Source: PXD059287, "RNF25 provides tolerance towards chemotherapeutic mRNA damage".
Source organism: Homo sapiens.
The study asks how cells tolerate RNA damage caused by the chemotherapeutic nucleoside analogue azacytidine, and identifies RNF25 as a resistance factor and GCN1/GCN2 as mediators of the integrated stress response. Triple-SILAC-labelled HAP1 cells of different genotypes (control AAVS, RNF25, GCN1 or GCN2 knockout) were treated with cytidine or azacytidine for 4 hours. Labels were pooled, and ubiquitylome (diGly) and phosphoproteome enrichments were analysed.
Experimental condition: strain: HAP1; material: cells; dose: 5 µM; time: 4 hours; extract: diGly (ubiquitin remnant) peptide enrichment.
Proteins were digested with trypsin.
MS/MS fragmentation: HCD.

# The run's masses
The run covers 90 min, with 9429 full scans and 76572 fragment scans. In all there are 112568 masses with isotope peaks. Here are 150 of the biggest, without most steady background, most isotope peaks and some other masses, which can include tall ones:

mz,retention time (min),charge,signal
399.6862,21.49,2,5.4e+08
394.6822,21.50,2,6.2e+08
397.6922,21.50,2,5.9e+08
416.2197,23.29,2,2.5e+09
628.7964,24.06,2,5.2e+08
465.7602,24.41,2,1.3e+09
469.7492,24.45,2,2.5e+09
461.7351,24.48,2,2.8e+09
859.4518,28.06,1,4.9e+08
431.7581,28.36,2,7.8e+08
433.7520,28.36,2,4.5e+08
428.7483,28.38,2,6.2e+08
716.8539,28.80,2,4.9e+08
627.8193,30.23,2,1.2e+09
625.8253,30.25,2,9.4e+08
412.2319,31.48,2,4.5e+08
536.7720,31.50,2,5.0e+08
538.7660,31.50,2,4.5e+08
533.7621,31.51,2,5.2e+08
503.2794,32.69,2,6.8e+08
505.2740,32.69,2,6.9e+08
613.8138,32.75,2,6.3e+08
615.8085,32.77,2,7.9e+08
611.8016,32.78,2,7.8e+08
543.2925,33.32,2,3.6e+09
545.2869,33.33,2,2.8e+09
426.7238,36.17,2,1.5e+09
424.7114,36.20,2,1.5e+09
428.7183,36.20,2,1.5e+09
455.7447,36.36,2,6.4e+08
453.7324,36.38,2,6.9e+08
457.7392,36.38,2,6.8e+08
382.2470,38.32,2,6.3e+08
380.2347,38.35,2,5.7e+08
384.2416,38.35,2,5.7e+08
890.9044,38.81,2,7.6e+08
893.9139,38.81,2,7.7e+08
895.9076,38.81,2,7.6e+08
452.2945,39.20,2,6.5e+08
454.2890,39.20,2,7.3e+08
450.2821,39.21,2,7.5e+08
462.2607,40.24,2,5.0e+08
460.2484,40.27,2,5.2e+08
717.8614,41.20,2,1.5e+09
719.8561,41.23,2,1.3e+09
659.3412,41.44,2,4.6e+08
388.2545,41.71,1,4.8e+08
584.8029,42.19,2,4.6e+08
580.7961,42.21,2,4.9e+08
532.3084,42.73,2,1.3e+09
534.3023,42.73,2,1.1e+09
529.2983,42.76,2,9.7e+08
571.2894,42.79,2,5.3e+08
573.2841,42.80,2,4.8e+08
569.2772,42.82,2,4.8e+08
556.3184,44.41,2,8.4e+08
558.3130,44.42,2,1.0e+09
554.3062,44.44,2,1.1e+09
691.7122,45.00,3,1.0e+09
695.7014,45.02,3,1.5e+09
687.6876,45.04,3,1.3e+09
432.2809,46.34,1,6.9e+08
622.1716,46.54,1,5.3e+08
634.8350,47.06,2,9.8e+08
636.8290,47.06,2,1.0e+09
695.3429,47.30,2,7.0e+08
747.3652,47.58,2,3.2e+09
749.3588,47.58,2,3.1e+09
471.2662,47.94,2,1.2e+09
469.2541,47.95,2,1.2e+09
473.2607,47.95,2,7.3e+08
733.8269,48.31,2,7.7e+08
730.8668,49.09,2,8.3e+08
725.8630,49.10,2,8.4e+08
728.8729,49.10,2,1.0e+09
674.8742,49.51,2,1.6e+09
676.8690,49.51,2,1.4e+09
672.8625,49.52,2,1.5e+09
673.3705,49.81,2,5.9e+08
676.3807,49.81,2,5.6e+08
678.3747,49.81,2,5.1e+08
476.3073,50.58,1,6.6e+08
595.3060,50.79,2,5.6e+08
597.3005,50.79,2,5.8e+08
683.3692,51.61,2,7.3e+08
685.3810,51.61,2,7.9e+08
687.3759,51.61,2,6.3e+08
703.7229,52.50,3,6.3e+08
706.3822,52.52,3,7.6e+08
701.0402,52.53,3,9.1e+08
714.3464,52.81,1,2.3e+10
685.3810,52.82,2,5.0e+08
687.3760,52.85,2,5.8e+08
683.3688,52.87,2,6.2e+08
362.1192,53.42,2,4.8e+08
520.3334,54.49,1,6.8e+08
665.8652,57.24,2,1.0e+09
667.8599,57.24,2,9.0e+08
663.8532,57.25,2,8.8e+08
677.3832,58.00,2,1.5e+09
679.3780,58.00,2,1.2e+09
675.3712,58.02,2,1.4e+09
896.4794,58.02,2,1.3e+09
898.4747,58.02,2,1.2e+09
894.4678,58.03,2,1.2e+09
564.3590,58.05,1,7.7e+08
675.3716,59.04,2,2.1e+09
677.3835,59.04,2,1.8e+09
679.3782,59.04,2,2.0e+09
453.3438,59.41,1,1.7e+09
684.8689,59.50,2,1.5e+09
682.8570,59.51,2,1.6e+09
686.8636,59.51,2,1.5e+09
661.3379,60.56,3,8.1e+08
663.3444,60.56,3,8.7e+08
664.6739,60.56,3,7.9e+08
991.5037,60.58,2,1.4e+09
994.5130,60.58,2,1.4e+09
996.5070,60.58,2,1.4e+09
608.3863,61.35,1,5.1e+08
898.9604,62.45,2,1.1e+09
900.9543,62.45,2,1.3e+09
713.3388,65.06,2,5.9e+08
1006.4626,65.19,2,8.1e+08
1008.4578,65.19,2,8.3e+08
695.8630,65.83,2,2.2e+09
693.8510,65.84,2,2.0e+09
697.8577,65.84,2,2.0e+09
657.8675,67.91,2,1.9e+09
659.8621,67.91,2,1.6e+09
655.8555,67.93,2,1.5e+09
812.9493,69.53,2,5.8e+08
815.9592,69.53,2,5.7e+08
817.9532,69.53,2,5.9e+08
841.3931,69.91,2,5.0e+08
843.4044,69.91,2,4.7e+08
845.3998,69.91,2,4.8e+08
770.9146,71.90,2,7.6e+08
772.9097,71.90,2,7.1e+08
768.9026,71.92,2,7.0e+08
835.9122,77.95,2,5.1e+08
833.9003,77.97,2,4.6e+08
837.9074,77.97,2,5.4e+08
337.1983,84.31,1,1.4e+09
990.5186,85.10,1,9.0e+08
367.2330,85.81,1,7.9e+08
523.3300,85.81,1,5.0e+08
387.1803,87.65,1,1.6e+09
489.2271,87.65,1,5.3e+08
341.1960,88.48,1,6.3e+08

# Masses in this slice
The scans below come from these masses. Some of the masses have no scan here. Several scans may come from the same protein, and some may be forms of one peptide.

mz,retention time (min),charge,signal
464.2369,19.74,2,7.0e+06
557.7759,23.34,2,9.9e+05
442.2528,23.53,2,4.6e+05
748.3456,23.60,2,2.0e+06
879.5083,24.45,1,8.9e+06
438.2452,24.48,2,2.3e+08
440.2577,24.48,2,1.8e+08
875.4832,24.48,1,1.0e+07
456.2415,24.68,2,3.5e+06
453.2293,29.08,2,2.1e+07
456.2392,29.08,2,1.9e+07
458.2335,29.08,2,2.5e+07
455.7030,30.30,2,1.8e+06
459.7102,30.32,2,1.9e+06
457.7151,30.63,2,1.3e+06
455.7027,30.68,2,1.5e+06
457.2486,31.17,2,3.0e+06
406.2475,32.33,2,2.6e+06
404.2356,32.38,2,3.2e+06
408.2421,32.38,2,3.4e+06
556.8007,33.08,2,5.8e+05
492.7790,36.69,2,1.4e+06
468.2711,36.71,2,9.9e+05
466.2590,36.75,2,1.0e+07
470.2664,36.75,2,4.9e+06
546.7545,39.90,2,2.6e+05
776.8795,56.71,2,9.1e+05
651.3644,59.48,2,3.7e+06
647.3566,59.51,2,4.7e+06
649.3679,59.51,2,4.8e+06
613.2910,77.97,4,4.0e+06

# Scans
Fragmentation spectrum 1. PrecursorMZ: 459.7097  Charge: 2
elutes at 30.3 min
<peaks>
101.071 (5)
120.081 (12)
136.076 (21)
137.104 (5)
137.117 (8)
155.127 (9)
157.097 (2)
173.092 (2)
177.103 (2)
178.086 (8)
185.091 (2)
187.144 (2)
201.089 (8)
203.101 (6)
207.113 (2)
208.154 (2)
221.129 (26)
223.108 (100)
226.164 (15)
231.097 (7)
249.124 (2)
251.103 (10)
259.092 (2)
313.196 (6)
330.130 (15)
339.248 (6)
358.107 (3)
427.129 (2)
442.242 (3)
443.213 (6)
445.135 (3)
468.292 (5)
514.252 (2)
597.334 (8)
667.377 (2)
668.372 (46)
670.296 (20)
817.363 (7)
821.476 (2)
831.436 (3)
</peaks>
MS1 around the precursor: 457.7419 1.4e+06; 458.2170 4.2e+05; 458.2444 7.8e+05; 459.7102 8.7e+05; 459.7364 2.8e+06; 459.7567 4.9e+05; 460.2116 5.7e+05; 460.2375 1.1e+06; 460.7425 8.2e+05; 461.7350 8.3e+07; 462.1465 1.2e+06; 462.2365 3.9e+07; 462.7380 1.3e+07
First choice: TFC[+125.0477]ESAK[+8.0142], high, 90%
Peak labels: {"a2+": 221.129, "y5+": 670.296, "y2+": 226.164, "imm. F": 120.081, "y1+": 155.127, "y1-H2O+": 137.117, "y6+": 817.363, "y3+": 313.196, "y4+": 442.242, "C[+125.0477]ES internal": 445.135, "b2+": 249.124, "C[+125.0477]ES-H2O internal": 427.129, "y2-H2O+": 208.154}

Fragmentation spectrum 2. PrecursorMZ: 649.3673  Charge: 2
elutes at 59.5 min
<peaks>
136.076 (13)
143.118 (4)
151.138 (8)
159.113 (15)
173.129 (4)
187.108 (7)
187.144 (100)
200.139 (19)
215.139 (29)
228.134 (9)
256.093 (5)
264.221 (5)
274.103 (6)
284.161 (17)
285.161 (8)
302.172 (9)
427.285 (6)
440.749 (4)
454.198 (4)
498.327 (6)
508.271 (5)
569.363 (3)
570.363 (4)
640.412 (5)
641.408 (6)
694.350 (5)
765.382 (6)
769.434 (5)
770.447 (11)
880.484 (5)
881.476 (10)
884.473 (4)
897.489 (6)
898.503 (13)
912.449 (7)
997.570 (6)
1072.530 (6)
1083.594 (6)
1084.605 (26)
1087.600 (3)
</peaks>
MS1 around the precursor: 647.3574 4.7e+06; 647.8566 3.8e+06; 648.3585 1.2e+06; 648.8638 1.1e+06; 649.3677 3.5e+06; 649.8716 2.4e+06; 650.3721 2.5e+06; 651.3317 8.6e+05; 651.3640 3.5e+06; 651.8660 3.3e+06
First choice: TLSVQEAAAYLK(+4), very high, 99%
Peak labels: {"a2+": 187.144, "b2+": 215.139, "VQ-CO internal": 200.139, "b3-H2O+": 284.161, "SV-CO internal": 159.113, "imm. Y": 136.076, "b3+": 302.172, "VQ internal": 228.134, "y1+": 151.138, "SV internal": 187.108, "y3+": 427.285, "y4+": 498.327, "y8+": 897.489, "y10+": 1083.594, "y2+": 264.221, "y7+": 769.434, "y8-NH3+": 880.484, "y5+": 569.363}

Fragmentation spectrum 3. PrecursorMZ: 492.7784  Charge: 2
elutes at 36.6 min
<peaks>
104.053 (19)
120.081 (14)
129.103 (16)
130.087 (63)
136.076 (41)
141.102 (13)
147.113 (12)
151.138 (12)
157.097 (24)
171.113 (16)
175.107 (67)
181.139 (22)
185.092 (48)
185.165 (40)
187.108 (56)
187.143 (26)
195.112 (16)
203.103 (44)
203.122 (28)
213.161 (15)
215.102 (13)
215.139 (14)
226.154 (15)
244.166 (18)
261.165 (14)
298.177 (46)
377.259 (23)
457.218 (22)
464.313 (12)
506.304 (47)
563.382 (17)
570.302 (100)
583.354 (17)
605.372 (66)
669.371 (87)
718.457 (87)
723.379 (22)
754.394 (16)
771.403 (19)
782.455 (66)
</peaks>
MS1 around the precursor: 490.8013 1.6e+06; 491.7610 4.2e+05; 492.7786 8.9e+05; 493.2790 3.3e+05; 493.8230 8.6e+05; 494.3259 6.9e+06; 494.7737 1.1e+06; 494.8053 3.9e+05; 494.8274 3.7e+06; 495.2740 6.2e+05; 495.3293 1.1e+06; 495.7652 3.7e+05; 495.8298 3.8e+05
First choice: none found

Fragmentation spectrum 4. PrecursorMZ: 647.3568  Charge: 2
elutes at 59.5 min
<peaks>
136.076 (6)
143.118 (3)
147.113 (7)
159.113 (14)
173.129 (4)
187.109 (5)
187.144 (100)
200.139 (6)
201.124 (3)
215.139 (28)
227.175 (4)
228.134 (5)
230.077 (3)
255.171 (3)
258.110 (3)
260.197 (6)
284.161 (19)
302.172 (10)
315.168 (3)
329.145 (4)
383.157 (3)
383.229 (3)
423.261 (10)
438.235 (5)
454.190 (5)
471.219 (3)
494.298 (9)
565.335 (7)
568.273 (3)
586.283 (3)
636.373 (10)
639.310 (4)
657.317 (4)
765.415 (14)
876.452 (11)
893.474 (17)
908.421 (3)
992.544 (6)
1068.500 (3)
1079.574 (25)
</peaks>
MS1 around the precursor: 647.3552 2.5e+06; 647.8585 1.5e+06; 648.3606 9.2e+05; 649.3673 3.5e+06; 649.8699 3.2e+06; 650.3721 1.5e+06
Compared with scan 2, the neutral mass is about 4.02 Da lighter. Recurring here: scan 2's b2+ and b3+. Shifted by that mass: scan 2's y1+ to 147.113, y2+ to 260.197, y3+ to 423.261, y4+ to 494.298, y5+ to 565.335.
First choice: TLSVQEAAAYLK, very high, 99%
Peak labels: {"a2+": 187.144, "b2+": 215.139, "y10+": 1079.574, "b3-H2O+": 284.161, "y8+": 893.474, "SV-CO internal": 159.113, "y7+": 765.415, "y8-NH3+": 876.452, "b3+": 302.172, "y6+": 636.373, "y3+": 423.261, "y4+": 494.298, "y1+": 147.113, "y5+": 565.335, "imm. Y": 136.076, "y2+": 260.197, "y9+": 992.544, "VQ-CO internal": 200.139, "y8-H2O++": 438.235, "SV internal": 187.109, "VQ internal": 228.134, "LS-CO internal": 173.129, "QEA internal": 329.145, "QE internal": 258.110, "SVQ internal": 315.168, "b4-H2O+": 383.229, "LS internal": 201.124}

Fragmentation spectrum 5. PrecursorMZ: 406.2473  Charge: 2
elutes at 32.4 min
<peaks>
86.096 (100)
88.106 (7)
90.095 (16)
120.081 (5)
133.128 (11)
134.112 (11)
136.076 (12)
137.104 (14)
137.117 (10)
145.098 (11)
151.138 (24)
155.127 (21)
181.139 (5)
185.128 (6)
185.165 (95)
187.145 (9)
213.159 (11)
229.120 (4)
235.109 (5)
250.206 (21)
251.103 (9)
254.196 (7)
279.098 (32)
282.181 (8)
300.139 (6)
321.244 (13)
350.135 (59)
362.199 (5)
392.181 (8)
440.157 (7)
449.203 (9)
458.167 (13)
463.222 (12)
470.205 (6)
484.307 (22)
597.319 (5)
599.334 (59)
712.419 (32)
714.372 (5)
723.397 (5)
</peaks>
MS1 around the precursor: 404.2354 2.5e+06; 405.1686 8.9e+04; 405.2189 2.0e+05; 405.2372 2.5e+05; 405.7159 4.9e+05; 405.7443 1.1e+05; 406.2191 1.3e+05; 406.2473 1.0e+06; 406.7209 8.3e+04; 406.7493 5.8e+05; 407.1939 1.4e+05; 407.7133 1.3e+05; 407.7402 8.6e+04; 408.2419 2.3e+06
First choice: VIDYAVK(+4), very high, 99%
Peak labels: {"imm. L/I": 86.096, "a2+": 185.165, "DYA internal": 350.135, "y5+": 599.334, "DY internal": 279.098, "y6+": 712.419, "y1+": 151.138, "y4+": 484.307, "y2+": 250.206, "y3+": 321.244, "imm. Y": 136.076, "IDYA internal": 463.222, "b2+": 213.159, "y1-H2O+": 133.128, "y1-NH3+": 134.112, "DY-CO internal": 251.103, "DYAV internal": 449.203, "IDY internal": 392.181, "YA internal": 235.109, "ID internal": 229.120}

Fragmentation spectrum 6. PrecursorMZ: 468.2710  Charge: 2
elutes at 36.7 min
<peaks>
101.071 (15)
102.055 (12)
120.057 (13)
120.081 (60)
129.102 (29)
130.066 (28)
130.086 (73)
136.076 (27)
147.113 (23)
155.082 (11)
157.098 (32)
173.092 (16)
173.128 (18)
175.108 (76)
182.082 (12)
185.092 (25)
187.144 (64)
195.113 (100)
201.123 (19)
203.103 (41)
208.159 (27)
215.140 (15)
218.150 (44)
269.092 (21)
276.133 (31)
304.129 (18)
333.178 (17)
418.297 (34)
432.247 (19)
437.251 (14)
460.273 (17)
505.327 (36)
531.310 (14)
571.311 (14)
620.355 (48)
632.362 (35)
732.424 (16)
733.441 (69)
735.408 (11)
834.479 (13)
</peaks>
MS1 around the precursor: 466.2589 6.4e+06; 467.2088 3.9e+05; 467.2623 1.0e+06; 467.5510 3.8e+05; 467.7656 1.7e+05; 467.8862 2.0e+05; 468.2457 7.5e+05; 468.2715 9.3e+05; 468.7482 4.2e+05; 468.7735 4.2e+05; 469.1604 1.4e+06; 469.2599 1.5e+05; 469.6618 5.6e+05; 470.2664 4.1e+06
First choice: TTLDSPLGK(+4), very high, 99%
Peak labels: {"a2+": 175.108, "y7+": 733.441, "y6+": 620.355, "b2+": 203.103, "y5+": 505.327, "y4+": 418.297, "y2+": 208.159, "b2-H2O+": 185.092, "y8+": 834.479}

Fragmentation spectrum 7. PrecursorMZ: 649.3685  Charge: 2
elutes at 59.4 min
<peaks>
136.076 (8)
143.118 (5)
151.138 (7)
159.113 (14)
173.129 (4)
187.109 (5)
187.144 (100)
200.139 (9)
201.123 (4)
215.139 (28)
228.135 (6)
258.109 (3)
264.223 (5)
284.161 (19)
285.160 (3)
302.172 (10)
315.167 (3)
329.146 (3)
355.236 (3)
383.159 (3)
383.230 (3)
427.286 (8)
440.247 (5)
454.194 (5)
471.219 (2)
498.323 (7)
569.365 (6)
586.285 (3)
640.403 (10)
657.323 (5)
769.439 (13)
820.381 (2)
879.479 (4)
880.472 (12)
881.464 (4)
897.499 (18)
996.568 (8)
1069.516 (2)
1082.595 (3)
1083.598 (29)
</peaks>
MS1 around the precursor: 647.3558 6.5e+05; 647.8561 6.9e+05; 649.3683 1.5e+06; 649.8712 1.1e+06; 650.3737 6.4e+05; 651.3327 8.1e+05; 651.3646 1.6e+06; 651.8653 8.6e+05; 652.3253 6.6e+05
Same precursor as scan 2 and at about the same time. The peaks in common include that scan's y1+, y2+, y3+, y4+, y5+, y7+, y8+ and y10+.
First choice: TLSVQEAAAYLK(+4), very high, 99%
Peak labels: {"a2+": 187.144, "y10+": 1083.598, "b2+": 215.139, "b3-H2O+": 284.161, "y8+": 897.499, "SV-CO internal": 159.113, "y7+": 769.439, "y8-NH3+": 880.472, "b3+": 302.172, "y6+": 640.403, "VQ-CO internal": 200.139, "imm. Y": 136.076, "y9+": 996.568, "y3+": 427.286, "y4+": 498.323, "y1+": 151.138, "y5+": 569.365, "VQ internal": 228.135, "SV internal": 187.109, "y2+": 264.223, "y8-H2O++": 440.247, "LS-CO internal": 173.129, "LS internal": 201.123, "QE internal": 258.109, "b4-H2O+": 383.230, "SVQ internal": 315.167, "QEA internal": 329.146}

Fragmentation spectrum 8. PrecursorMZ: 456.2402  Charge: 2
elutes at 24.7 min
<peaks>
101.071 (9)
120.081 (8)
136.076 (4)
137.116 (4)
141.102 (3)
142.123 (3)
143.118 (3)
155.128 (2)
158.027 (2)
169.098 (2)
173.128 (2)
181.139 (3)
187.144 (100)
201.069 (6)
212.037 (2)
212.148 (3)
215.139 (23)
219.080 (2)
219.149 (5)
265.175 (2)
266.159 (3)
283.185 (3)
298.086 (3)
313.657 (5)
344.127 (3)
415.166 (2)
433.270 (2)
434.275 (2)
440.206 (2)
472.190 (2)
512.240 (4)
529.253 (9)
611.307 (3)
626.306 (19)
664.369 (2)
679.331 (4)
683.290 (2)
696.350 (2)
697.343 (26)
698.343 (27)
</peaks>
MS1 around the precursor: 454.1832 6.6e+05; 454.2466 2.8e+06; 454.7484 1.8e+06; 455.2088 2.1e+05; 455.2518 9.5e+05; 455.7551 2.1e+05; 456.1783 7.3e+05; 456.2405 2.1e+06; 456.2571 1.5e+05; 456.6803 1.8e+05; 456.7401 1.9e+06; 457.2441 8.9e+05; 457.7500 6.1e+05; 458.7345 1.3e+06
First choice: unassigned

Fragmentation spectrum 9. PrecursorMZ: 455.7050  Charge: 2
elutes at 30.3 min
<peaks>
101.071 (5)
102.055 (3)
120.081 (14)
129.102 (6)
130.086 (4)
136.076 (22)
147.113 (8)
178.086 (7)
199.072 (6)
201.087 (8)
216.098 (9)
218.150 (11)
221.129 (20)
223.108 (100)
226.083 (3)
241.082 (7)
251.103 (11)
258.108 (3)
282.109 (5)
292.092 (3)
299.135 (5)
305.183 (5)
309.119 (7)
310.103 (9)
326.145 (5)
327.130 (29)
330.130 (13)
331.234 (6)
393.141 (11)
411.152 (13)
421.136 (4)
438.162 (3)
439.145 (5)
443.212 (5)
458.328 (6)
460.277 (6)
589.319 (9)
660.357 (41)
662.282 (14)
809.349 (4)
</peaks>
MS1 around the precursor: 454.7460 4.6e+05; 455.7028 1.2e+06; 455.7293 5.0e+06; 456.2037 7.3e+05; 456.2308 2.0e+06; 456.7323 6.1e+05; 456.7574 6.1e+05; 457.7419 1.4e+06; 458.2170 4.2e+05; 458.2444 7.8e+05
Relative to scan 1, the neutral mass is about 8.01 Da lighter. Moved by the same mass: scan 1's y1+ to 147.113, y2+ to 218.150, y3+ to 305.183, y5+ to 662.282, y6+ to 809.349.
First choice: TFC[+125.0477]ESAK, high, 90%
Peak labels: {"a2+": 221.129, "y5+": 662.282, "imm. F": 120.081, "y2+": 218.150, "y1+": 147.113, "y1-H2O+": 129.102, "y3+": 305.183, "y6+": 809.349, "y1-NH3+": 130.086, "imm. E": 102.055}
Probably mixed in: SYAEELAK, 2+, precursor 455.73. Ions: b2+ 251.103, y3+ 331.234, y4+ 460.277, y5+ 589.319, y6+ 660.357

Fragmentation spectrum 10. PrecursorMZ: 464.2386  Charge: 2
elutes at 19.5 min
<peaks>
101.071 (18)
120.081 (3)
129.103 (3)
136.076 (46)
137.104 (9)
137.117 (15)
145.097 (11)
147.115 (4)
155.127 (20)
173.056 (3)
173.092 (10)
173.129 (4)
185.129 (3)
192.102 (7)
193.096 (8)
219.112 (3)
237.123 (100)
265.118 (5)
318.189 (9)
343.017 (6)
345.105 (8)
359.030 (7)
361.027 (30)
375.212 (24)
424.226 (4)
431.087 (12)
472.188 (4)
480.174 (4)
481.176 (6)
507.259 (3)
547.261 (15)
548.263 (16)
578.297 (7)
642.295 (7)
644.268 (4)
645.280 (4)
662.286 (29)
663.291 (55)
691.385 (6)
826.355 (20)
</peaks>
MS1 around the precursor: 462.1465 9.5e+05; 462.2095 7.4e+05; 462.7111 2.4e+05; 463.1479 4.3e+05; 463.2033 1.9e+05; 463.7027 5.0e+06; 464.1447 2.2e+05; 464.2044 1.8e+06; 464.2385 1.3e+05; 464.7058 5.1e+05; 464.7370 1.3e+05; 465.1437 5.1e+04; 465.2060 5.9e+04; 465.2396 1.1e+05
First choice: TALAM(ox)GADR(+6), very low, 30%; else another sequence or form, moderate, 70%
Peak labels: {"a2+": 145.097, "b2+": 173.092, "y6-CH4SO+": 578.297, "y6+": 642.295, "y7-CH4SO+": 691.385, "y4+": 424.226, "y5-CH4SO+": 507.259}

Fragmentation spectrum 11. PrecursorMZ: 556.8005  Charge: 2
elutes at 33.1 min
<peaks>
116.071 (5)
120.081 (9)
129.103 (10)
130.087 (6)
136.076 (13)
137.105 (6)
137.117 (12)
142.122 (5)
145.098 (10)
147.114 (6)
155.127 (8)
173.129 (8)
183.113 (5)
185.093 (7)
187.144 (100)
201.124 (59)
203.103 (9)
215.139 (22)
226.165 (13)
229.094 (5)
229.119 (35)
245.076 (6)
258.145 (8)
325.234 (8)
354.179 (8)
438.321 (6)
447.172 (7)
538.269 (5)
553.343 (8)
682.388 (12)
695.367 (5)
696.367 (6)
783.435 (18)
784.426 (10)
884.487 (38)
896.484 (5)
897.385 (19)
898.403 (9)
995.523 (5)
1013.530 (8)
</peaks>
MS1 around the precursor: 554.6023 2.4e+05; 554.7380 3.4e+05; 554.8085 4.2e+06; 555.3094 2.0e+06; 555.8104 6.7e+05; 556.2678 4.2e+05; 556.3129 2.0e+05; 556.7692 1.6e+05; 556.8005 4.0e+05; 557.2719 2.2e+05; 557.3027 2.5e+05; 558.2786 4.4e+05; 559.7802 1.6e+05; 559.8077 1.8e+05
First choice: VETTEDLVAK(+8), very high, 99%
Peak labels: {"a2+": 201.124, "y8+": 884.487, "b2+": 229.119, "y7+": 783.435, "y2+": 226.165, "y1-H2O+": 137.117, "y6+": 682.388, "y9+": 1013.530, "y1+": 155.127, "y3+": 325.234, "y5+": 553.343, "TTED internal": 447.172, "y4+": 438.321, "y9-H2O+": 995.523}

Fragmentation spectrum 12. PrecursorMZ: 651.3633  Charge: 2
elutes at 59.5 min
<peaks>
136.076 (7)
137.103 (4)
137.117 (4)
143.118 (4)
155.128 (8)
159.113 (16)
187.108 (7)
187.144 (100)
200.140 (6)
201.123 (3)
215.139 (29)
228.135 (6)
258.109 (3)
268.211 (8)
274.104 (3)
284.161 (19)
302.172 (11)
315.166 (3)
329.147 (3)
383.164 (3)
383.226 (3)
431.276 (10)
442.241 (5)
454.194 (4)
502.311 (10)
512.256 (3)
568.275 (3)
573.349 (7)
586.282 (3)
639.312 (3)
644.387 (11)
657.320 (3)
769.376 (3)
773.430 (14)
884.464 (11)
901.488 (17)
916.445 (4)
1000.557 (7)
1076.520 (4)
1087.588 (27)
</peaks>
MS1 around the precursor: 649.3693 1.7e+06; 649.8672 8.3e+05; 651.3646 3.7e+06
Compared with scan 4, this peptide measures about 8.01 Da heavier. Shared peaks include scan 4's b2+ and b3+. Shifted by that mass: that scan's y1+ to 155.128, y2+ to 268.211, y3+ to 431.276, y4+ to 502.311, y5+ to 573.349.
First choice: TLSVQEAAAYLK(+8), very high, 99%
Peak labels: {"a2+": 187.144, "b2+": 215.139, "y10+": 1087.588, "b3-H2O+": 284.161, "y8+": 901.488, "SV-CO internal": 159.113, "y7+": 773.430, "y8-NH3+": 884.464, "y6+": 644.387, "b3+": 302.172, "y4+": 502.311, "y3+": 431.276, "y2+": 268.211, "y1+": 155.128, "y5+": 573.349, "SV internal": 187.108, "y9+": 1000.557, "imm. Y": 136.076, "VQ-CO internal": 200.140, "VQ internal": 228.135, "y8-H2O++": 442.241, "y1-H2O+": 137.117, "QE internal": 258.109, "QEA internal": 329.147, "SVQ internal": 315.166, "b4-H2O+": 383.226, "LS internal": 201.123}

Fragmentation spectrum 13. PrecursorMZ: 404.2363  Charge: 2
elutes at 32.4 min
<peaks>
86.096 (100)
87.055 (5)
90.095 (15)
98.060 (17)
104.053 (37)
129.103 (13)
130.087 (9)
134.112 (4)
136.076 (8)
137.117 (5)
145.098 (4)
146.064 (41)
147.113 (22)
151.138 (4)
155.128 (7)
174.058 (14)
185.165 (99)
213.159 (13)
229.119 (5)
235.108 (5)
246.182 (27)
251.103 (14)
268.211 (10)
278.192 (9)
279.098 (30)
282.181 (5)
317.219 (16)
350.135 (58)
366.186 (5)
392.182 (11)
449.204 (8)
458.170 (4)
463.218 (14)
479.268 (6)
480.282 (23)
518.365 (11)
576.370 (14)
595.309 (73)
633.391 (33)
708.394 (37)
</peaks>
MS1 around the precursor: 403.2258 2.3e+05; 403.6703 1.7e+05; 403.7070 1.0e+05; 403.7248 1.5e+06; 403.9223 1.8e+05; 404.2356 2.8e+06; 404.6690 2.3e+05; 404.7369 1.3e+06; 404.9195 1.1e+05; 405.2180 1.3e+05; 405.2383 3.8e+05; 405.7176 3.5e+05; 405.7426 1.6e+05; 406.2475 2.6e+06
Relative to scan 5, this peptide measures about 4.02 Da lighter. Recurring here: scan 5's b2+. Shifted by that mass: that scan's y1+ to 147.113, y2+ to 246.182, y3+ to 317.219, y4+ to 480.282, y5+ to 595.309.
First choice: VIDYAVK, very high, 99%
Peak labels: {"imm. L/I": 86.096, "a2+": 185.165, "y5+": 595.309, "DYA internal": 350.135, "y6+": 708.394, "DY internal": 279.098, "y2+": 246.182, "y4+": 480.282, "y1+": 147.113, "y3+": 317.219, "IDYA internal": 463.218, "DY-CO internal": 251.103, "b2+": 213.159, "y1-H2O+": 129.103, "IDY internal": 392.182, "y1-NH3+": 130.087, "DYAV internal": 449.204, "imm. Y": 136.076, "YA internal": 235.108, "ID internal": 229.119}

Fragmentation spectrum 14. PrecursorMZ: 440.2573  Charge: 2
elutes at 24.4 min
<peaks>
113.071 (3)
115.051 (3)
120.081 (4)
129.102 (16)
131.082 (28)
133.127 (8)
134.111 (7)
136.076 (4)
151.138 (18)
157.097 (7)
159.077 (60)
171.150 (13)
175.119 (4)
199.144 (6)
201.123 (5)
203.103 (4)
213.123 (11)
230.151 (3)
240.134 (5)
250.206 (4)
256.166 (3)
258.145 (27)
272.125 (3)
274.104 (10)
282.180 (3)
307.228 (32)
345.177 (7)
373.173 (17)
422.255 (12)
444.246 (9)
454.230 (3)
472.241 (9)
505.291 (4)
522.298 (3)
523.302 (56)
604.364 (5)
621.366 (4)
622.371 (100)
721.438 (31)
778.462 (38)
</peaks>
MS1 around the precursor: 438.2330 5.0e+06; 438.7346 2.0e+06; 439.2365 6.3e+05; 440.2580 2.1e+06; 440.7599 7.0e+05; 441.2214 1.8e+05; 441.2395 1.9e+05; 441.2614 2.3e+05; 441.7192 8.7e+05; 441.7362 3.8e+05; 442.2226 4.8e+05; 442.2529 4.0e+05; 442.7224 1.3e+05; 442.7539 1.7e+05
First choice: TGVVTDGVK(+4), very high, 99%
Peak labels: {"y6+": 622.371, "b2+": 159.077, "y5+": 523.302, "y8+": 778.462, "y3+": 307.228, "y7+": 721.438, "a2+": 131.082, "b3+": 258.145, "y1+": 151.138, "VTDG internal": 373.173, "GV-CO internal": 129.102, "VV-CO internal": 171.150, "y4+": 422.255, "TDG internal": 274.104, "y1-H2O+": 133.127, "GV internal": 157.097, "y1-NH3+": 134.111, "VV internal": 199.144, "VT internal": 201.123, "b3-H2O+": 240.134, "y6-H2O+": 604.364, "y2+": 250.206, "y5-H2O+": 505.291, "DGV internal": 272.125, "GVV internal": 256.166, "a3+": 230.151}

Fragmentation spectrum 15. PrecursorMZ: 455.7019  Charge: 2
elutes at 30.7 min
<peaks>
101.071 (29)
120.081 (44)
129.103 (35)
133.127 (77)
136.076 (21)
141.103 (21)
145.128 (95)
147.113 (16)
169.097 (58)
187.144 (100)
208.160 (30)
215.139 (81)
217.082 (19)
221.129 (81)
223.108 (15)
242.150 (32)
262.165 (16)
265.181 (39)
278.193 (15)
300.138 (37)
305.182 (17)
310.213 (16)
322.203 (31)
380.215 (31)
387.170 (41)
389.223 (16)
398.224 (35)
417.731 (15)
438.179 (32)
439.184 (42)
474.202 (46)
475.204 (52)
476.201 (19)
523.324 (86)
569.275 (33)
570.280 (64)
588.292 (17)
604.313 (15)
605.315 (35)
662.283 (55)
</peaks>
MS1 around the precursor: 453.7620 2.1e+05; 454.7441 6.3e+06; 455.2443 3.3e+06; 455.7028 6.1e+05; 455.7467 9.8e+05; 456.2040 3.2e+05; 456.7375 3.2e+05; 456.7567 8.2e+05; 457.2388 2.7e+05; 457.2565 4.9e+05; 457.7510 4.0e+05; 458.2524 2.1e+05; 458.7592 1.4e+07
Same precursor as scan 9 and at about the same time. The peaks in common include scan 9's y1+, y3+ and y5+.
First choice: TFC[+125.0477]ESAK, high, 90%
Peak labels: {"a2+": 221.129, "y5+": 662.283, "imm. F": 120.081, "y1-H2O+": 129.103, "y3+": 305.182, "y1+": 147.113}

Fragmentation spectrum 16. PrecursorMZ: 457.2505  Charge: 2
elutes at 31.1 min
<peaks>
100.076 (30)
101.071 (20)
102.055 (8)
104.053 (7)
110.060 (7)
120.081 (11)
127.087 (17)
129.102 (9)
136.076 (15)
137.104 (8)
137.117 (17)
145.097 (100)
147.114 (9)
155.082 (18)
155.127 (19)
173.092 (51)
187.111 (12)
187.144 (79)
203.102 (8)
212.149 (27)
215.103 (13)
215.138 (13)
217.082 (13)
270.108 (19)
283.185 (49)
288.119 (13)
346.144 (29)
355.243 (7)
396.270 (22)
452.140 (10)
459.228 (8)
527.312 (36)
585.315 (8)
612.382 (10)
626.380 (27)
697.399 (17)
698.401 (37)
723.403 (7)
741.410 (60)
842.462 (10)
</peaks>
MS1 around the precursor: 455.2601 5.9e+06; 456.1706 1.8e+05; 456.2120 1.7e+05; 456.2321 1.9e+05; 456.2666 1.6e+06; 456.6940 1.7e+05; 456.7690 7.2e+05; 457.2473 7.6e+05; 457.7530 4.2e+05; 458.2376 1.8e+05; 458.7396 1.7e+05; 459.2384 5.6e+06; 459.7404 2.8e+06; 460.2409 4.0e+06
First choice: ATDVMIAGK(+8), very high, 99%
Peak labels: {"a2+": 145.097, "y7+": 741.410, "b2+": 173.092, "y3+": 283.185, "y5+": 527.312, "DVM internal": 346.144, "y6+": 626.380, "y2+": 212.149, "y4+": 396.270, "b3-H2O+": 270.108, "y1+": 155.127, "b2-H2O+": 155.082, "y1-H2O+": 137.117, "TD internal": 217.082, "b3+": 288.119, "DV internal": 215.103, "y8+": 842.462, "DVMI internal": 459.228, "imm. M": 104.053, "y7-H2O+": 723.403}

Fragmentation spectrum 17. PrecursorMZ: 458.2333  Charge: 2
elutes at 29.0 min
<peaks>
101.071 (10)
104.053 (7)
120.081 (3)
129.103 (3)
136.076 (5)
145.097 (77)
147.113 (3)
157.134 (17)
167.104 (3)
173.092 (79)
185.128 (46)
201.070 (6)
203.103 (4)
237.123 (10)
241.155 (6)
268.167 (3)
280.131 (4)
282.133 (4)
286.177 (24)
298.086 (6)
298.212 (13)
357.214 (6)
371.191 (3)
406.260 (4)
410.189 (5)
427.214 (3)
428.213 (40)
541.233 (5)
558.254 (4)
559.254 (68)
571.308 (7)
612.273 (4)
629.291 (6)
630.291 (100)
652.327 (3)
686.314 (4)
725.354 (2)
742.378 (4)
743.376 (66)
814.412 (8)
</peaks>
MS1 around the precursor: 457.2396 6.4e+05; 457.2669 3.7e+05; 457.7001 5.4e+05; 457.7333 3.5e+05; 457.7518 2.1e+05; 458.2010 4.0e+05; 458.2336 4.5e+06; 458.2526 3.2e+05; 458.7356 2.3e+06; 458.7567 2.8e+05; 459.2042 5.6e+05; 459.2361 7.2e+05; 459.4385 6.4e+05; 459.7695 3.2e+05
First choice: TALAMGADR(+10), very high, 99%
Peak labels: {"y6+": 630.291, "b2+": 173.092, "a2+": 145.097, "y5+": 559.254, "y7+": 743.376, "y1+": 185.128, "y4+": 428.213, "b3+": 286.177, "y8+": 814.412, "imm. M": 104.053, "b4+": 357.214, "y5++": 280.131, "y3+": 371.191, "b3-H2O+": 268.167}

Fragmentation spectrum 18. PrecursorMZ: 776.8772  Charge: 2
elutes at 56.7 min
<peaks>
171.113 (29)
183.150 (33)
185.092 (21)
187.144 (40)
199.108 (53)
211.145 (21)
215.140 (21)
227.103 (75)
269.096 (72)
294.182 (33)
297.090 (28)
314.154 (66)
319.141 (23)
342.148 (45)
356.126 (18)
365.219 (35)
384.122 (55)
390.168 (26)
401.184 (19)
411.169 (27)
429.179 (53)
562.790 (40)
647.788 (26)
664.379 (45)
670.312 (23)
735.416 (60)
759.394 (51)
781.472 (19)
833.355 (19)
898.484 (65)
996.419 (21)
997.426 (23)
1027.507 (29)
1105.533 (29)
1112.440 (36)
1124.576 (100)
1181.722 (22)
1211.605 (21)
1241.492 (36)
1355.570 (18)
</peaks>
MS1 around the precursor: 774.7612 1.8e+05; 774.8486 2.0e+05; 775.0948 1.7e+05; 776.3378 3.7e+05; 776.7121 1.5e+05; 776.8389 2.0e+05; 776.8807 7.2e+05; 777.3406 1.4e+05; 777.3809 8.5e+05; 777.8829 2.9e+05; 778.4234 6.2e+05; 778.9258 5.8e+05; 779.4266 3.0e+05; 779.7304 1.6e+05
First choice: C[+125.0477]LSPEYAGK[+114.0429]AFK, high, 90%
Peak labels: {"y9+": 1124.576, "PE internal": 227.103, "a2+": 314.154, "y7+": 898.484, "y6+": 735.416, "b3+": 429.179, "PE-CO internal": 199.108, "b2+": 342.148, "y5+": 664.379, "y9++": 562.790, "y3+": 365.219, "y2+": 294.182, "b3-H2O+": 411.169, "PEY internal": 390.168, "SP internal": 185.092, "y10+": 1211.605, "a3+": 401.184}

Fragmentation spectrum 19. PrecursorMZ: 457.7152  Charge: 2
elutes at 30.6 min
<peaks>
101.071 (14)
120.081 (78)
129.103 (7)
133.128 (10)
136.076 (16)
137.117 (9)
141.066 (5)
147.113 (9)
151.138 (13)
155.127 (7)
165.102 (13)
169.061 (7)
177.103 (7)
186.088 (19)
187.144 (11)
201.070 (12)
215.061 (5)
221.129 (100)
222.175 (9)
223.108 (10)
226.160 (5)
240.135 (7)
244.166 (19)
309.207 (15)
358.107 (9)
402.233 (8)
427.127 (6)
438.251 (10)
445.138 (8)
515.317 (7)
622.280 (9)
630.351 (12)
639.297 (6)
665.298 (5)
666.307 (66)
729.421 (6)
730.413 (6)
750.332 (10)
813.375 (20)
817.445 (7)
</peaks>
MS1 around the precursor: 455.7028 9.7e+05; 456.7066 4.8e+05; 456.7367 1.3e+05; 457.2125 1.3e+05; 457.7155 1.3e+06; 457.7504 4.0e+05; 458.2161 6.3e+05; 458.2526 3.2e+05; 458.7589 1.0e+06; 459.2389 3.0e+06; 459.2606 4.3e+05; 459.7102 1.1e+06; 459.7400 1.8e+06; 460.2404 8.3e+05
Compared with scan 9, the neutral mass is about 4.02 Da heavier. Shifted by that mass: that scan's y1+ to 151.138, y2+ to 222.175, y3+ to 309.207, y5+ to 666.307, y6+ to 813.375.
First choice: TFC[+125.0477]ESAK[+4.0251], high, 90%
Peak labels: {"a2+": 221.129, "imm. F": 120.081, "y5+": 666.307, "y6+": 813.375, "y3+": 309.207, "y1+": 151.138, "y1-H2O+": 133.128, "y4+": 438.251, "y2+": 222.175, "C[+125.0477]E internal": 358.107, "C[+125.0477]ES internal": 445.138, "C[+125.0477]ES-H2O internal": 427.127}

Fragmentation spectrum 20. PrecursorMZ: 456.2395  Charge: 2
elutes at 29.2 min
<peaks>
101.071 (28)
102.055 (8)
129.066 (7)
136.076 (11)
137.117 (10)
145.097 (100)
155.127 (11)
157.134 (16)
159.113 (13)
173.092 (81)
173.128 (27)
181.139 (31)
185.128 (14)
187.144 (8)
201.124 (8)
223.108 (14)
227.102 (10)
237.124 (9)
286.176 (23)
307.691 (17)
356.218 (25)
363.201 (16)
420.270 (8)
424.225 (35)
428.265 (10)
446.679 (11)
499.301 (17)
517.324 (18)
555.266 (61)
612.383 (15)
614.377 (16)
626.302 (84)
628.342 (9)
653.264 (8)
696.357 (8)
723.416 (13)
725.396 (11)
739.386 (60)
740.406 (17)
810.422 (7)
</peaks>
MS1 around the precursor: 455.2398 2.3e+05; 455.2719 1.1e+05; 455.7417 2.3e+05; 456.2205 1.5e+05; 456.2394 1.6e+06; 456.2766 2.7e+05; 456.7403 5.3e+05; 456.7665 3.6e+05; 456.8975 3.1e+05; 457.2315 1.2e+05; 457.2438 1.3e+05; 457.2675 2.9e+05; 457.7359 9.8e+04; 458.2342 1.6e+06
Against scan 17, this peptide measures about 3.99 Da lighter. Shared peaks include scan 17's b2+ and b3+. Shifted by that mass: scan 17's y1+ to 181.139, y4+ to 424.225, y5+ to 555.266, y6+ to 626.302, y7+ to 739.386.
First choice: TALAMGADR(+6), very high, 99%
Peak labels: {"a2+": 145.097, "y6+": 626.302, "b2+": 173.092, "y5+": 555.266, "y7+": 739.386, "y4+": 424.225, "y1+": 181.139, "GA-CO internal": 101.071, "b3+": 286.176, "AL-CO internal": 157.134, "AL internal": 185.128, "y8+": 810.422, "GA internal": 129.066}

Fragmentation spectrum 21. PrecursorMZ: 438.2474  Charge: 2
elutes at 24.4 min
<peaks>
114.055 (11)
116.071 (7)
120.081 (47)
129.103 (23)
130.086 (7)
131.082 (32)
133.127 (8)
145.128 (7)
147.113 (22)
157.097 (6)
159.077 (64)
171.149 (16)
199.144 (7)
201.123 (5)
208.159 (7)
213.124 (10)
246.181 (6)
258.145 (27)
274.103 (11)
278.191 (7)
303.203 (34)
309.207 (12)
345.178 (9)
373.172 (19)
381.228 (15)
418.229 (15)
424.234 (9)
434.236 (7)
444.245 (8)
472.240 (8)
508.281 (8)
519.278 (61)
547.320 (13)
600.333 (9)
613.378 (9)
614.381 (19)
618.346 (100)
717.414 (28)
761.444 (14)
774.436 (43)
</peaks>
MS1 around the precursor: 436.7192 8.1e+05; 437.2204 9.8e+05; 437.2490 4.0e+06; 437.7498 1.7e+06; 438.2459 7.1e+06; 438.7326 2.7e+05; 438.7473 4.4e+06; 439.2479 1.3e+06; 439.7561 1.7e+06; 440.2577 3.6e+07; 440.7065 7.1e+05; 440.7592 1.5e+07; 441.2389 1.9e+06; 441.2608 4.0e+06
Compared with scan 14, the neutral mass is about 4.02 Da lighter. Shared peaks include scan 14's b2+ and b3+. Moved by the same mass: that scan's y1+ to 147.113, y2+ to 246.181, y3+ to 303.203, y4+ to 418.229, y5+ to 519.278.
First choice: TGVVTDGVK, very high, 99%
Peak labels: {"y6+": 618.346, "b2+": 159.077, "y5+": 519.278, "y8+": 774.436, "y3+": 303.203, "a2+": 131.082, "y7+": 717.414, "b3+": 258.145, "y1-H2O+": 129.103, "y1+": 147.113, "VTDG internal": 373.172, "VV-CO internal": 171.149, "y4+": 418.229, "TDG internal": 274.103, "y6-H2O+": 600.333, "y1-NH3+": 130.086, "VV internal": 199.144, "y2+": 246.181, "GV internal": 157.097, "VT internal": 201.123}

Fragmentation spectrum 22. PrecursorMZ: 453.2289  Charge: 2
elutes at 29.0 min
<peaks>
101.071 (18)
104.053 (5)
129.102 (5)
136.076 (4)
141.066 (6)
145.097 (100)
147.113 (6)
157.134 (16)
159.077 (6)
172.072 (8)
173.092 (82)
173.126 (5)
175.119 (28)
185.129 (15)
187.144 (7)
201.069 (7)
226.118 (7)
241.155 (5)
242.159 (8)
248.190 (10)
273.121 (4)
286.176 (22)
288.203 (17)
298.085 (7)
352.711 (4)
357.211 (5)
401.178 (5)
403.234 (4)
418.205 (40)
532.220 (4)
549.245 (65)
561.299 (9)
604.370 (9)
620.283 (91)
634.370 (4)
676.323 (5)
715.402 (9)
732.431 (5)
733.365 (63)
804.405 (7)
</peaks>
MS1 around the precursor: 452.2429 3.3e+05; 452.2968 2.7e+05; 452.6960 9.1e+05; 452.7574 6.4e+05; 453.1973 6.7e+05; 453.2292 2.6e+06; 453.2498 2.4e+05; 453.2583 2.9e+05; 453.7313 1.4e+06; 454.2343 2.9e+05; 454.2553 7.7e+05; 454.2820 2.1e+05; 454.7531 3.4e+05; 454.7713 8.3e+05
Relative to scan 20, the neutral mass is about 6.02 Da lighter. Recurring here: that scan's b2+ and b3+. Moved by the same mass: that scan's y1+ to 175.119, y4+ to 418.205, y5+ to 549.245, y6+ to 620.283, y7+ to 733.365.
First choice: TALAMGADR, very high, 99%
Peak labels: {"a2+": 145.097, "y6+": 620.283, "b2+": 173.092, "y5+": 549.245, "y7+": 733.365, "y4+": 418.205, "y1+": 175.119, "b3+": 286.176, "AL-CO internal": 157.134, "AL internal": 185.129, "y8+": 804.405, "y4-NH3+": 401.178, "b4+": 357.211, "imm. M": 104.053, "y5-NH3+": 532.220, "y2-NH3+": 273.121}

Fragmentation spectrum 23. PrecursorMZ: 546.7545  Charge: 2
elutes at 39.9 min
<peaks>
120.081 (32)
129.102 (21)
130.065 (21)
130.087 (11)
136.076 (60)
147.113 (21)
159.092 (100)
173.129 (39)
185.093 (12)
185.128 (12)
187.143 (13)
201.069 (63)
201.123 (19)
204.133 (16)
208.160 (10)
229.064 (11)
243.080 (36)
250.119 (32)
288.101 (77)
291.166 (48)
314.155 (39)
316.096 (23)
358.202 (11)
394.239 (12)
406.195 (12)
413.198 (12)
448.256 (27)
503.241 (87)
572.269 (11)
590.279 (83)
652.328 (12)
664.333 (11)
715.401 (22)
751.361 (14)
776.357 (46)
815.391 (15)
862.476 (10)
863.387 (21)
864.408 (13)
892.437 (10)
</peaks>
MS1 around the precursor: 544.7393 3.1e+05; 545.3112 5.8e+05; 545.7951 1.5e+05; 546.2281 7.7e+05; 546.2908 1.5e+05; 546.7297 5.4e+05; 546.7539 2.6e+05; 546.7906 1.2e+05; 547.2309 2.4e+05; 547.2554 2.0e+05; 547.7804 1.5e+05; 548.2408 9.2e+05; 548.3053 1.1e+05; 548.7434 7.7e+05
Against scan 18, the neutral mass is about 460.25 Da lighter. Shifted by that mass: scan 18's y5+ to 204.133 (y2+ here), y9+ to 664.333 (y6+ here), y10+ to 751.361 (y7+ here).
First choice: C[+125.0477]LSPEYAGK, high, 90%
Peak labels: {"a1+": 201.069, "imm. Y": 136.076, "a2+": 314.155, "y1+": 147.113, "y1-H2O+": 129.102, "y2+": 204.133, "y7+": 751.361, "y6+": 664.333, "y1-NH3+": 130.087}

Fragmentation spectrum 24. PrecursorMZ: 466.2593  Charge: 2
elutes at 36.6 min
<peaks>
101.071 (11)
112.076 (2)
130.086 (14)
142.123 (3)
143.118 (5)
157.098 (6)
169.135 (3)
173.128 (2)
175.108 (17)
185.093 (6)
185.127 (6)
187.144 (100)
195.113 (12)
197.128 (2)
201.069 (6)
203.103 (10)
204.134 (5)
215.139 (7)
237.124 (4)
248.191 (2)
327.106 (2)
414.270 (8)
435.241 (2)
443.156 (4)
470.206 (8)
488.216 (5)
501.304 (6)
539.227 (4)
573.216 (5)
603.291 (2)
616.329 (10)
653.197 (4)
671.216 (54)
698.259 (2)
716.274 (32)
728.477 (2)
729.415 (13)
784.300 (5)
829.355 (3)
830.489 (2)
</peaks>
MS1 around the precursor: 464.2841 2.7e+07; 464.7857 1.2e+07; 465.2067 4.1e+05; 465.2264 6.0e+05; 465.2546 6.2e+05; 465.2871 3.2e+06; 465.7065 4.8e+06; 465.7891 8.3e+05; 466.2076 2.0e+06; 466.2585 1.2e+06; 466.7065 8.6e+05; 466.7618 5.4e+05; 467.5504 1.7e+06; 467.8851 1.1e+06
Compared with scan 6, the neutral mass is about 4.02 Da lighter. Shared peaks include scan 6's b2+. Shifted by that mass: that scan's y2+ to 204.134, y4+ to 414.270, y5+ to 501.304, y6+ to 616.329, y7+ to 729.415.
First choice: TTLDSPLGK, very high, 99%
Peak labels: {"a2+": 175.108, "y1-NH3+": 130.086, "y7+": 729.415, "y6+": 616.329, "b2+": 203.103, "y4+": 414.270, "y5+": 501.304, "b2-H2O+": 185.093, "y2+": 204.134}

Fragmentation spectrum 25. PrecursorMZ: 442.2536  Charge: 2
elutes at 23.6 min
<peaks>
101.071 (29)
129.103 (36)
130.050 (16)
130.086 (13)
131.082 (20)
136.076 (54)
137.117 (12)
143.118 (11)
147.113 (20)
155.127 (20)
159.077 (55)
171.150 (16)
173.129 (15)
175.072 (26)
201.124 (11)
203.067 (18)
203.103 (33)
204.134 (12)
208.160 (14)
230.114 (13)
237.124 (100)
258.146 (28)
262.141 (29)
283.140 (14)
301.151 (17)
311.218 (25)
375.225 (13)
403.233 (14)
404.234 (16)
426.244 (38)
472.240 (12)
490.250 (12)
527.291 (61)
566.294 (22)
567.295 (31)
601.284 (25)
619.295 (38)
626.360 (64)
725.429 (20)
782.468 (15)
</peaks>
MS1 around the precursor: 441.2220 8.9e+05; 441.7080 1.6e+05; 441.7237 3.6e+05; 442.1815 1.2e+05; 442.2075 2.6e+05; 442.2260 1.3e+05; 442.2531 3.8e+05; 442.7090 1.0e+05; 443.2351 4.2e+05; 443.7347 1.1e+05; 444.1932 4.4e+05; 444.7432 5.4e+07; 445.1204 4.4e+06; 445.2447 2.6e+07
Against scan 21, the neutral mass is about 8.01 Da heavier. Shared peaks include that scan's b2+ and b3+. Moved by the same mass: scan 21's y1+ to 155.127, y3+ to 311.218, y4+ to 426.244, y5+ to 527.291, y6+ to 626.360.
First choice: TGVVTDGVK(+8), very high, 99%
Peak labels: {"y6+": 626.360, "y5+": 527.291, "b2+": 159.077, "y4+": 426.244, "b3+": 258.146, "y3+": 311.218, "y7+": 725.429, "y1+": 155.127, "a2+": 131.082, "y1-H2O+": 137.117}

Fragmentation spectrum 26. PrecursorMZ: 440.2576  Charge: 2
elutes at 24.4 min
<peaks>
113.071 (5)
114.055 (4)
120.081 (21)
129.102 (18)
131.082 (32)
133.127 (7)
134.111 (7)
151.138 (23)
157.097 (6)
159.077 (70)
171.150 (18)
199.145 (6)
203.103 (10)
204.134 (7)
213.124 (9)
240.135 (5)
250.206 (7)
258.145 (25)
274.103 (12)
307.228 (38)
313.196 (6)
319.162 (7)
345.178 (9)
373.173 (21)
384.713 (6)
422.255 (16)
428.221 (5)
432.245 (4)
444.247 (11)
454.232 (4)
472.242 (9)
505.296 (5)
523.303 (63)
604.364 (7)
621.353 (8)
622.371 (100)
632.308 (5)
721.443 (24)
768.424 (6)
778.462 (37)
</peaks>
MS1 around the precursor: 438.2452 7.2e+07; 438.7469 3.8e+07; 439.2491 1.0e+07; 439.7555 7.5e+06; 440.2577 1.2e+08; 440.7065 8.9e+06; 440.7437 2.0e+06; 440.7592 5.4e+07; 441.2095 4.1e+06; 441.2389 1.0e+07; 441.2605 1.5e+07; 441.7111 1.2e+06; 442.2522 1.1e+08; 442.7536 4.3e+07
Same precursor as scan 14 and at about the same time. Shared peaks include that scan's y1+, y2+, y3+, y4+, y5+, y6+, y7+ and y8+.
First choice: TGVVTDGVK(+4), very high, 99%
Peak labels: {"y6+": 622.371, "b2+": 159.077, "y5+": 523.303, "y3+": 307.228, "y8+": 778.462, "a2+": 131.082, "b3+": 258.145, "y7+": 721.443, "y1+": 151.138, "VTDG internal": 373.173, "GV-CO internal": 129.102, "VV-CO internal": 171.150, "y4+": 422.255, "TDG internal": 274.103, "y1-NH3+": 134.111, "y2+": 250.206, "y1-H2O+": 133.127, "y6-H2O+": 604.364, "VV internal": 199.145, "GV internal": 157.097, "b3-H2O+": 240.135, "y5-H2O+": 505.296}

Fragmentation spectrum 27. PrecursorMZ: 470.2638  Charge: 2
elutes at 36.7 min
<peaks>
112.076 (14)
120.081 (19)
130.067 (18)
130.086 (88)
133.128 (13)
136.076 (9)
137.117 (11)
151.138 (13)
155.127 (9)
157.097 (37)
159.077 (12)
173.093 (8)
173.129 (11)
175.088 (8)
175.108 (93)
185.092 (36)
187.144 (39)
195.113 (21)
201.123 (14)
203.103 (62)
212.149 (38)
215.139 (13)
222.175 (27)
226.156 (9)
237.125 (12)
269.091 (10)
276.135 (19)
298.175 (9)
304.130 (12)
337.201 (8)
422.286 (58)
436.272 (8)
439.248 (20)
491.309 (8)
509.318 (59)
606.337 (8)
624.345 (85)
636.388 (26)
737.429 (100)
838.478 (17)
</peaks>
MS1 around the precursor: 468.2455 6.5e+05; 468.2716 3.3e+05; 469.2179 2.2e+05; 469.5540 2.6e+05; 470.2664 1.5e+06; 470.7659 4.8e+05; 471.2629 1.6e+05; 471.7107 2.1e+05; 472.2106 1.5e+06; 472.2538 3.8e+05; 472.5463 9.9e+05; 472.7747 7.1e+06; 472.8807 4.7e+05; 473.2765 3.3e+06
Relative to scan 24, the neutral mass is about 8.01 Da heavier. Shared peaks include that scan's b2+. Moved by the same mass: scan 24's y2+ to 212.149, y4+ to 422.286, y5+ to 509.318, y6+ to 624.345, y7+ to 737.429.
First choice: TTLDSPLGK(+8), very high, 99%
Peak labels: {"y7+": 737.429, "a2+": 175.108, "y6+": 624.345, "b2+": 203.103, "y5+": 509.318, "y4+": 422.286, "TL-CO internal": 187.144, "y2+": 212.149, "b2-H2O+": 185.092, "y8+": 838.478, "TL internal": 215.139, "y1-H2O+": 137.117, "b3-H2O+": 298.175, "y1+": 155.127, "y5-H2O+": 491.309, "y6-H2O+": 606.337}

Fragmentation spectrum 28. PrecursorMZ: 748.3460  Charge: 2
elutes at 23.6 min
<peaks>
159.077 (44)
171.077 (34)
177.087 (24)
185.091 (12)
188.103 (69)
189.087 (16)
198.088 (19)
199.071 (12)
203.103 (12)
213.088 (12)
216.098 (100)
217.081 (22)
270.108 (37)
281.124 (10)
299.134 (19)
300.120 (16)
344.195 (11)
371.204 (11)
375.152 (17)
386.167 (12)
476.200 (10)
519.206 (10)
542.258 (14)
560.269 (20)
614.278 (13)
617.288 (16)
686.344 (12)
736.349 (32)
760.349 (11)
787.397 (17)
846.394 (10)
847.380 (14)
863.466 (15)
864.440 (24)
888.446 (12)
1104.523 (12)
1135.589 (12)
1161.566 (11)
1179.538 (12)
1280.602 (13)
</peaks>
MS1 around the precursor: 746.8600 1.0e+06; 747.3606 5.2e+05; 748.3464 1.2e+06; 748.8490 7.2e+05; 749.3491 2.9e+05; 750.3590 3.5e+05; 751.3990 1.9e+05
First choice: NTTSDLQK(gg)TSEGT, high, 90%
Peak labels: {"b2+": 216.098, "a2+": 188.103, "y2-H2O+": 159.077, "TS-H2O internal": 171.077, "y6+": 736.349, "y2+": 177.087, "SE internal": 217.081, "K(gg)TSE internal": 560.269, "b2-H2O+": 198.088, "b3-H2O+": 299.134, "y4-H2O+": 375.152, "b3-NH3+": 300.120, "TS internal": 189.087, "y7-NH3+": 847.380, "b6-H2O+": 614.278, "y11+": 1280.602, "TT internal": 203.103, "b4-H2O+": 386.167, "TT-H2O internal": 185.091, "b2-NH3+": 199.071, "b7+": 760.349, "K(gg)T internal": 344.195, "QK(gg) internal": 371.204, "b5+": 519.206, "y5-H2O+": 476.200, "y7-H2O+": 846.394}

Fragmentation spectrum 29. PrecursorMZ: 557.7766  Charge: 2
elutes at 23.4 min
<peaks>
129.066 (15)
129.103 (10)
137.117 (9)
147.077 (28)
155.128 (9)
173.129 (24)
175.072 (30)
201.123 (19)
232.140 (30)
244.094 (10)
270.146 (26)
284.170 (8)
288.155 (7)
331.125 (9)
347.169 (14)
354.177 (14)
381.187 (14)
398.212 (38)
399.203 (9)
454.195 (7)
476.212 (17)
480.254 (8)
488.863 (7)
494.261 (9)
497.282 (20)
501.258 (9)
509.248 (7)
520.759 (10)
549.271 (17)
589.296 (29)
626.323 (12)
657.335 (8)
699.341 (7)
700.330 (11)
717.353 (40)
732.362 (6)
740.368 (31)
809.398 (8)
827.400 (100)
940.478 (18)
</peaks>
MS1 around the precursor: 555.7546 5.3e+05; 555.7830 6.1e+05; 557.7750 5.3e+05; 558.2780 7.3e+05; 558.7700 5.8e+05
First choice: SSLSNEVNEK(+8), very high, 99%
Peak labels: {"y7+": 827.400, "b7+": 717.353, "y3+": 398.212, "y6+": 740.368, "b2+": 175.072, "a2+": 147.077, "b3-H2O+": 270.146, "SL-CO internal": 173.129, "y4+": 497.282, "SL internal": 201.123, "y8+": 940.478, "prec-NH3++": 549.271, "y3-NH3+": 381.187, "y5+": 626.323, "NE internal": 244.094, "y1-H2O+": 137.117, "y1+": 155.128, "SNE internal": 331.125, "y4-NH3+": 480.254, "y7-H2O+": 809.398, "y2+": 284.170, "b7-H2O+": 699.341, "b3+": 288.155}

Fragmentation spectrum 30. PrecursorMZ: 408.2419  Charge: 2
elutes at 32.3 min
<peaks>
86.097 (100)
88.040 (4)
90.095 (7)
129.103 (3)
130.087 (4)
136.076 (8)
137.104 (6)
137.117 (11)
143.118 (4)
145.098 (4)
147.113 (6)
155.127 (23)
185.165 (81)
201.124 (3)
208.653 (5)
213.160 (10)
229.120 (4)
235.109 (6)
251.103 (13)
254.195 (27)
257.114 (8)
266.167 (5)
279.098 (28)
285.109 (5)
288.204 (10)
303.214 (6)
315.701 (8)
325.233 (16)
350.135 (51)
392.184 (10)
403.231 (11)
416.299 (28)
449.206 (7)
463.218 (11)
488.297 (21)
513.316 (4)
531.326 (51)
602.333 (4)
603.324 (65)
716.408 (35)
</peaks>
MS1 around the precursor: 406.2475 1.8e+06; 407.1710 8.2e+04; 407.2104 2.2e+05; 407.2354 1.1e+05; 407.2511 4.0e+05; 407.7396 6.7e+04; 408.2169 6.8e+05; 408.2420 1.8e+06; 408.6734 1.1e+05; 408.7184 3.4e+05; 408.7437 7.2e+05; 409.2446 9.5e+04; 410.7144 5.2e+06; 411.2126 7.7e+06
Against scan 13, the neutral mass is about 8.01 Da heavier. Recurring here: that scan's b2+. Shifted by that mass: scan 13's y1+ to 155.127, y2+ to 254.195, y3+ to 325.233, y4+ to 488.297, y5+ to 603.324.
First choice: VIDYAVK(+8), very high, 99%
Peak labels: {"imm. L/I": 86.097, "a2+": 185.165, "y5+": 603.324, "DYA internal": 350.135, "y6+": 716.408, "DY internal": 279.098, "y2+": 254.195, "y1+": 155.127, "y4+": 488.297, "y3+": 325.233, "DY-CO internal": 251.103, "y1-H2O+": 137.117, "IDYA internal": 463.218, "IDY internal": 392.184, "b2+": 213.160, "imm. Y": 136.076, "DYAV internal": 449.206, "YA internal": 235.109, "imm. D": 88.040, "ID internal": 229.120, "ID-CO internal": 201.124}

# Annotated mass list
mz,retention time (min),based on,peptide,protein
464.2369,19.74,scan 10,TALAM(ox)GADR(+6) (only a guess),"ETFB, if the peptide is right"
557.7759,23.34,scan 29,SSLSNEVNEK(+8),UACA
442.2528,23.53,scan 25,TGVVTDGVK(+8),ETFB
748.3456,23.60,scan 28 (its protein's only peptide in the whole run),NTTSDLQK(gg)TSEGT,HDGFL3 (rests on one peptide)
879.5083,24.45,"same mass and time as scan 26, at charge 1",TGVVTDGVK(+4),ETFB
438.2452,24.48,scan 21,TGVVTDGVK,ETFB
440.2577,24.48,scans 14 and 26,TGVVTDGVK(+4),ETFB
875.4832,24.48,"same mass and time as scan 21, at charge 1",TGVVTDGVK,ETFB
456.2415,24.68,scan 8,unassigned,-
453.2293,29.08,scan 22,TALAMGADR,ETFB
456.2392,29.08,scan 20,TALAMGADR(+6),ETFB
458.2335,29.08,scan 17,TALAMGADR(+10),ETFB
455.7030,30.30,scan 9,TFC[+125.0477]ESAK,UACA
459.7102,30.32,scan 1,TFC[+125.0477]ESAK[+8.0142],UACA
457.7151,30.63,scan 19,TFC[+125.0477]ESAK[+4.0251],UACA
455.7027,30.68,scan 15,TFC[+125.0477]ESAK,UACA
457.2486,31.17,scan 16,ATDVMIAGK(+8),AHCY
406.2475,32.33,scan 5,VIDYAVK(+4),ETFB
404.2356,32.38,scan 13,VIDYAVK,ETFB
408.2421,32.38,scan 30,VIDYAVK(+8),ETFB
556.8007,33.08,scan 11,VETTEDLVAK(+8),ETFB
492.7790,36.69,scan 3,unassigned,-
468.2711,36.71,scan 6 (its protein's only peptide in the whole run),TTLDSPLGK(+4),MGMT (rests on one peptide)
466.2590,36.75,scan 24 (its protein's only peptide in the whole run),TTLDSPLGK,MGMT (rests on one peptide)
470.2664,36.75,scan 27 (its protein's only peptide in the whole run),TTLDSPLGK(+8),MGMT (rests on one peptide)
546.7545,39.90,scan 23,C[+125.0477]LSPEYAGK,LEMD3
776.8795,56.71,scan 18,C[+125.0477]LSPEYAGK[+114.0429]AFK,LEMD3
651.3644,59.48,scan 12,TLSVQEAAAYLK(+8),LEMD3
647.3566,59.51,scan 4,TLSVQEAAAYLK,LEMD3
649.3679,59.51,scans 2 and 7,TLSVQEAAAYLK(+4),LEMD3
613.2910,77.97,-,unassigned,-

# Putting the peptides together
- Scans 1, 9, 15, 19 and 29: 2 peptides of Uveal autoantigen with coiled-coil domains and ankyrin repeats (UACA, Q9BZF9). These scans cover residues 451-457 and 637-646 of its 1416 residues.
- Scans 2, 4, 7, 12, 18 and 23: 3 peptides of Inner nuclear membrane protein Man1 (LEMD3, Q9Y2U8). These scans cover residues 554-565 and 838-849 of its 911 residues.
- Scans 5, 11, 13, 14, 17, 20, 21, 22, 25, 26 and 30: 4 peptides of Electron transfer flavoprotein subunit beta (ETFB, P38117). These scans cover residues 13-19, 27-35, 77-85 and 239-248 of its 255 residues. Scan 10 may belong here too.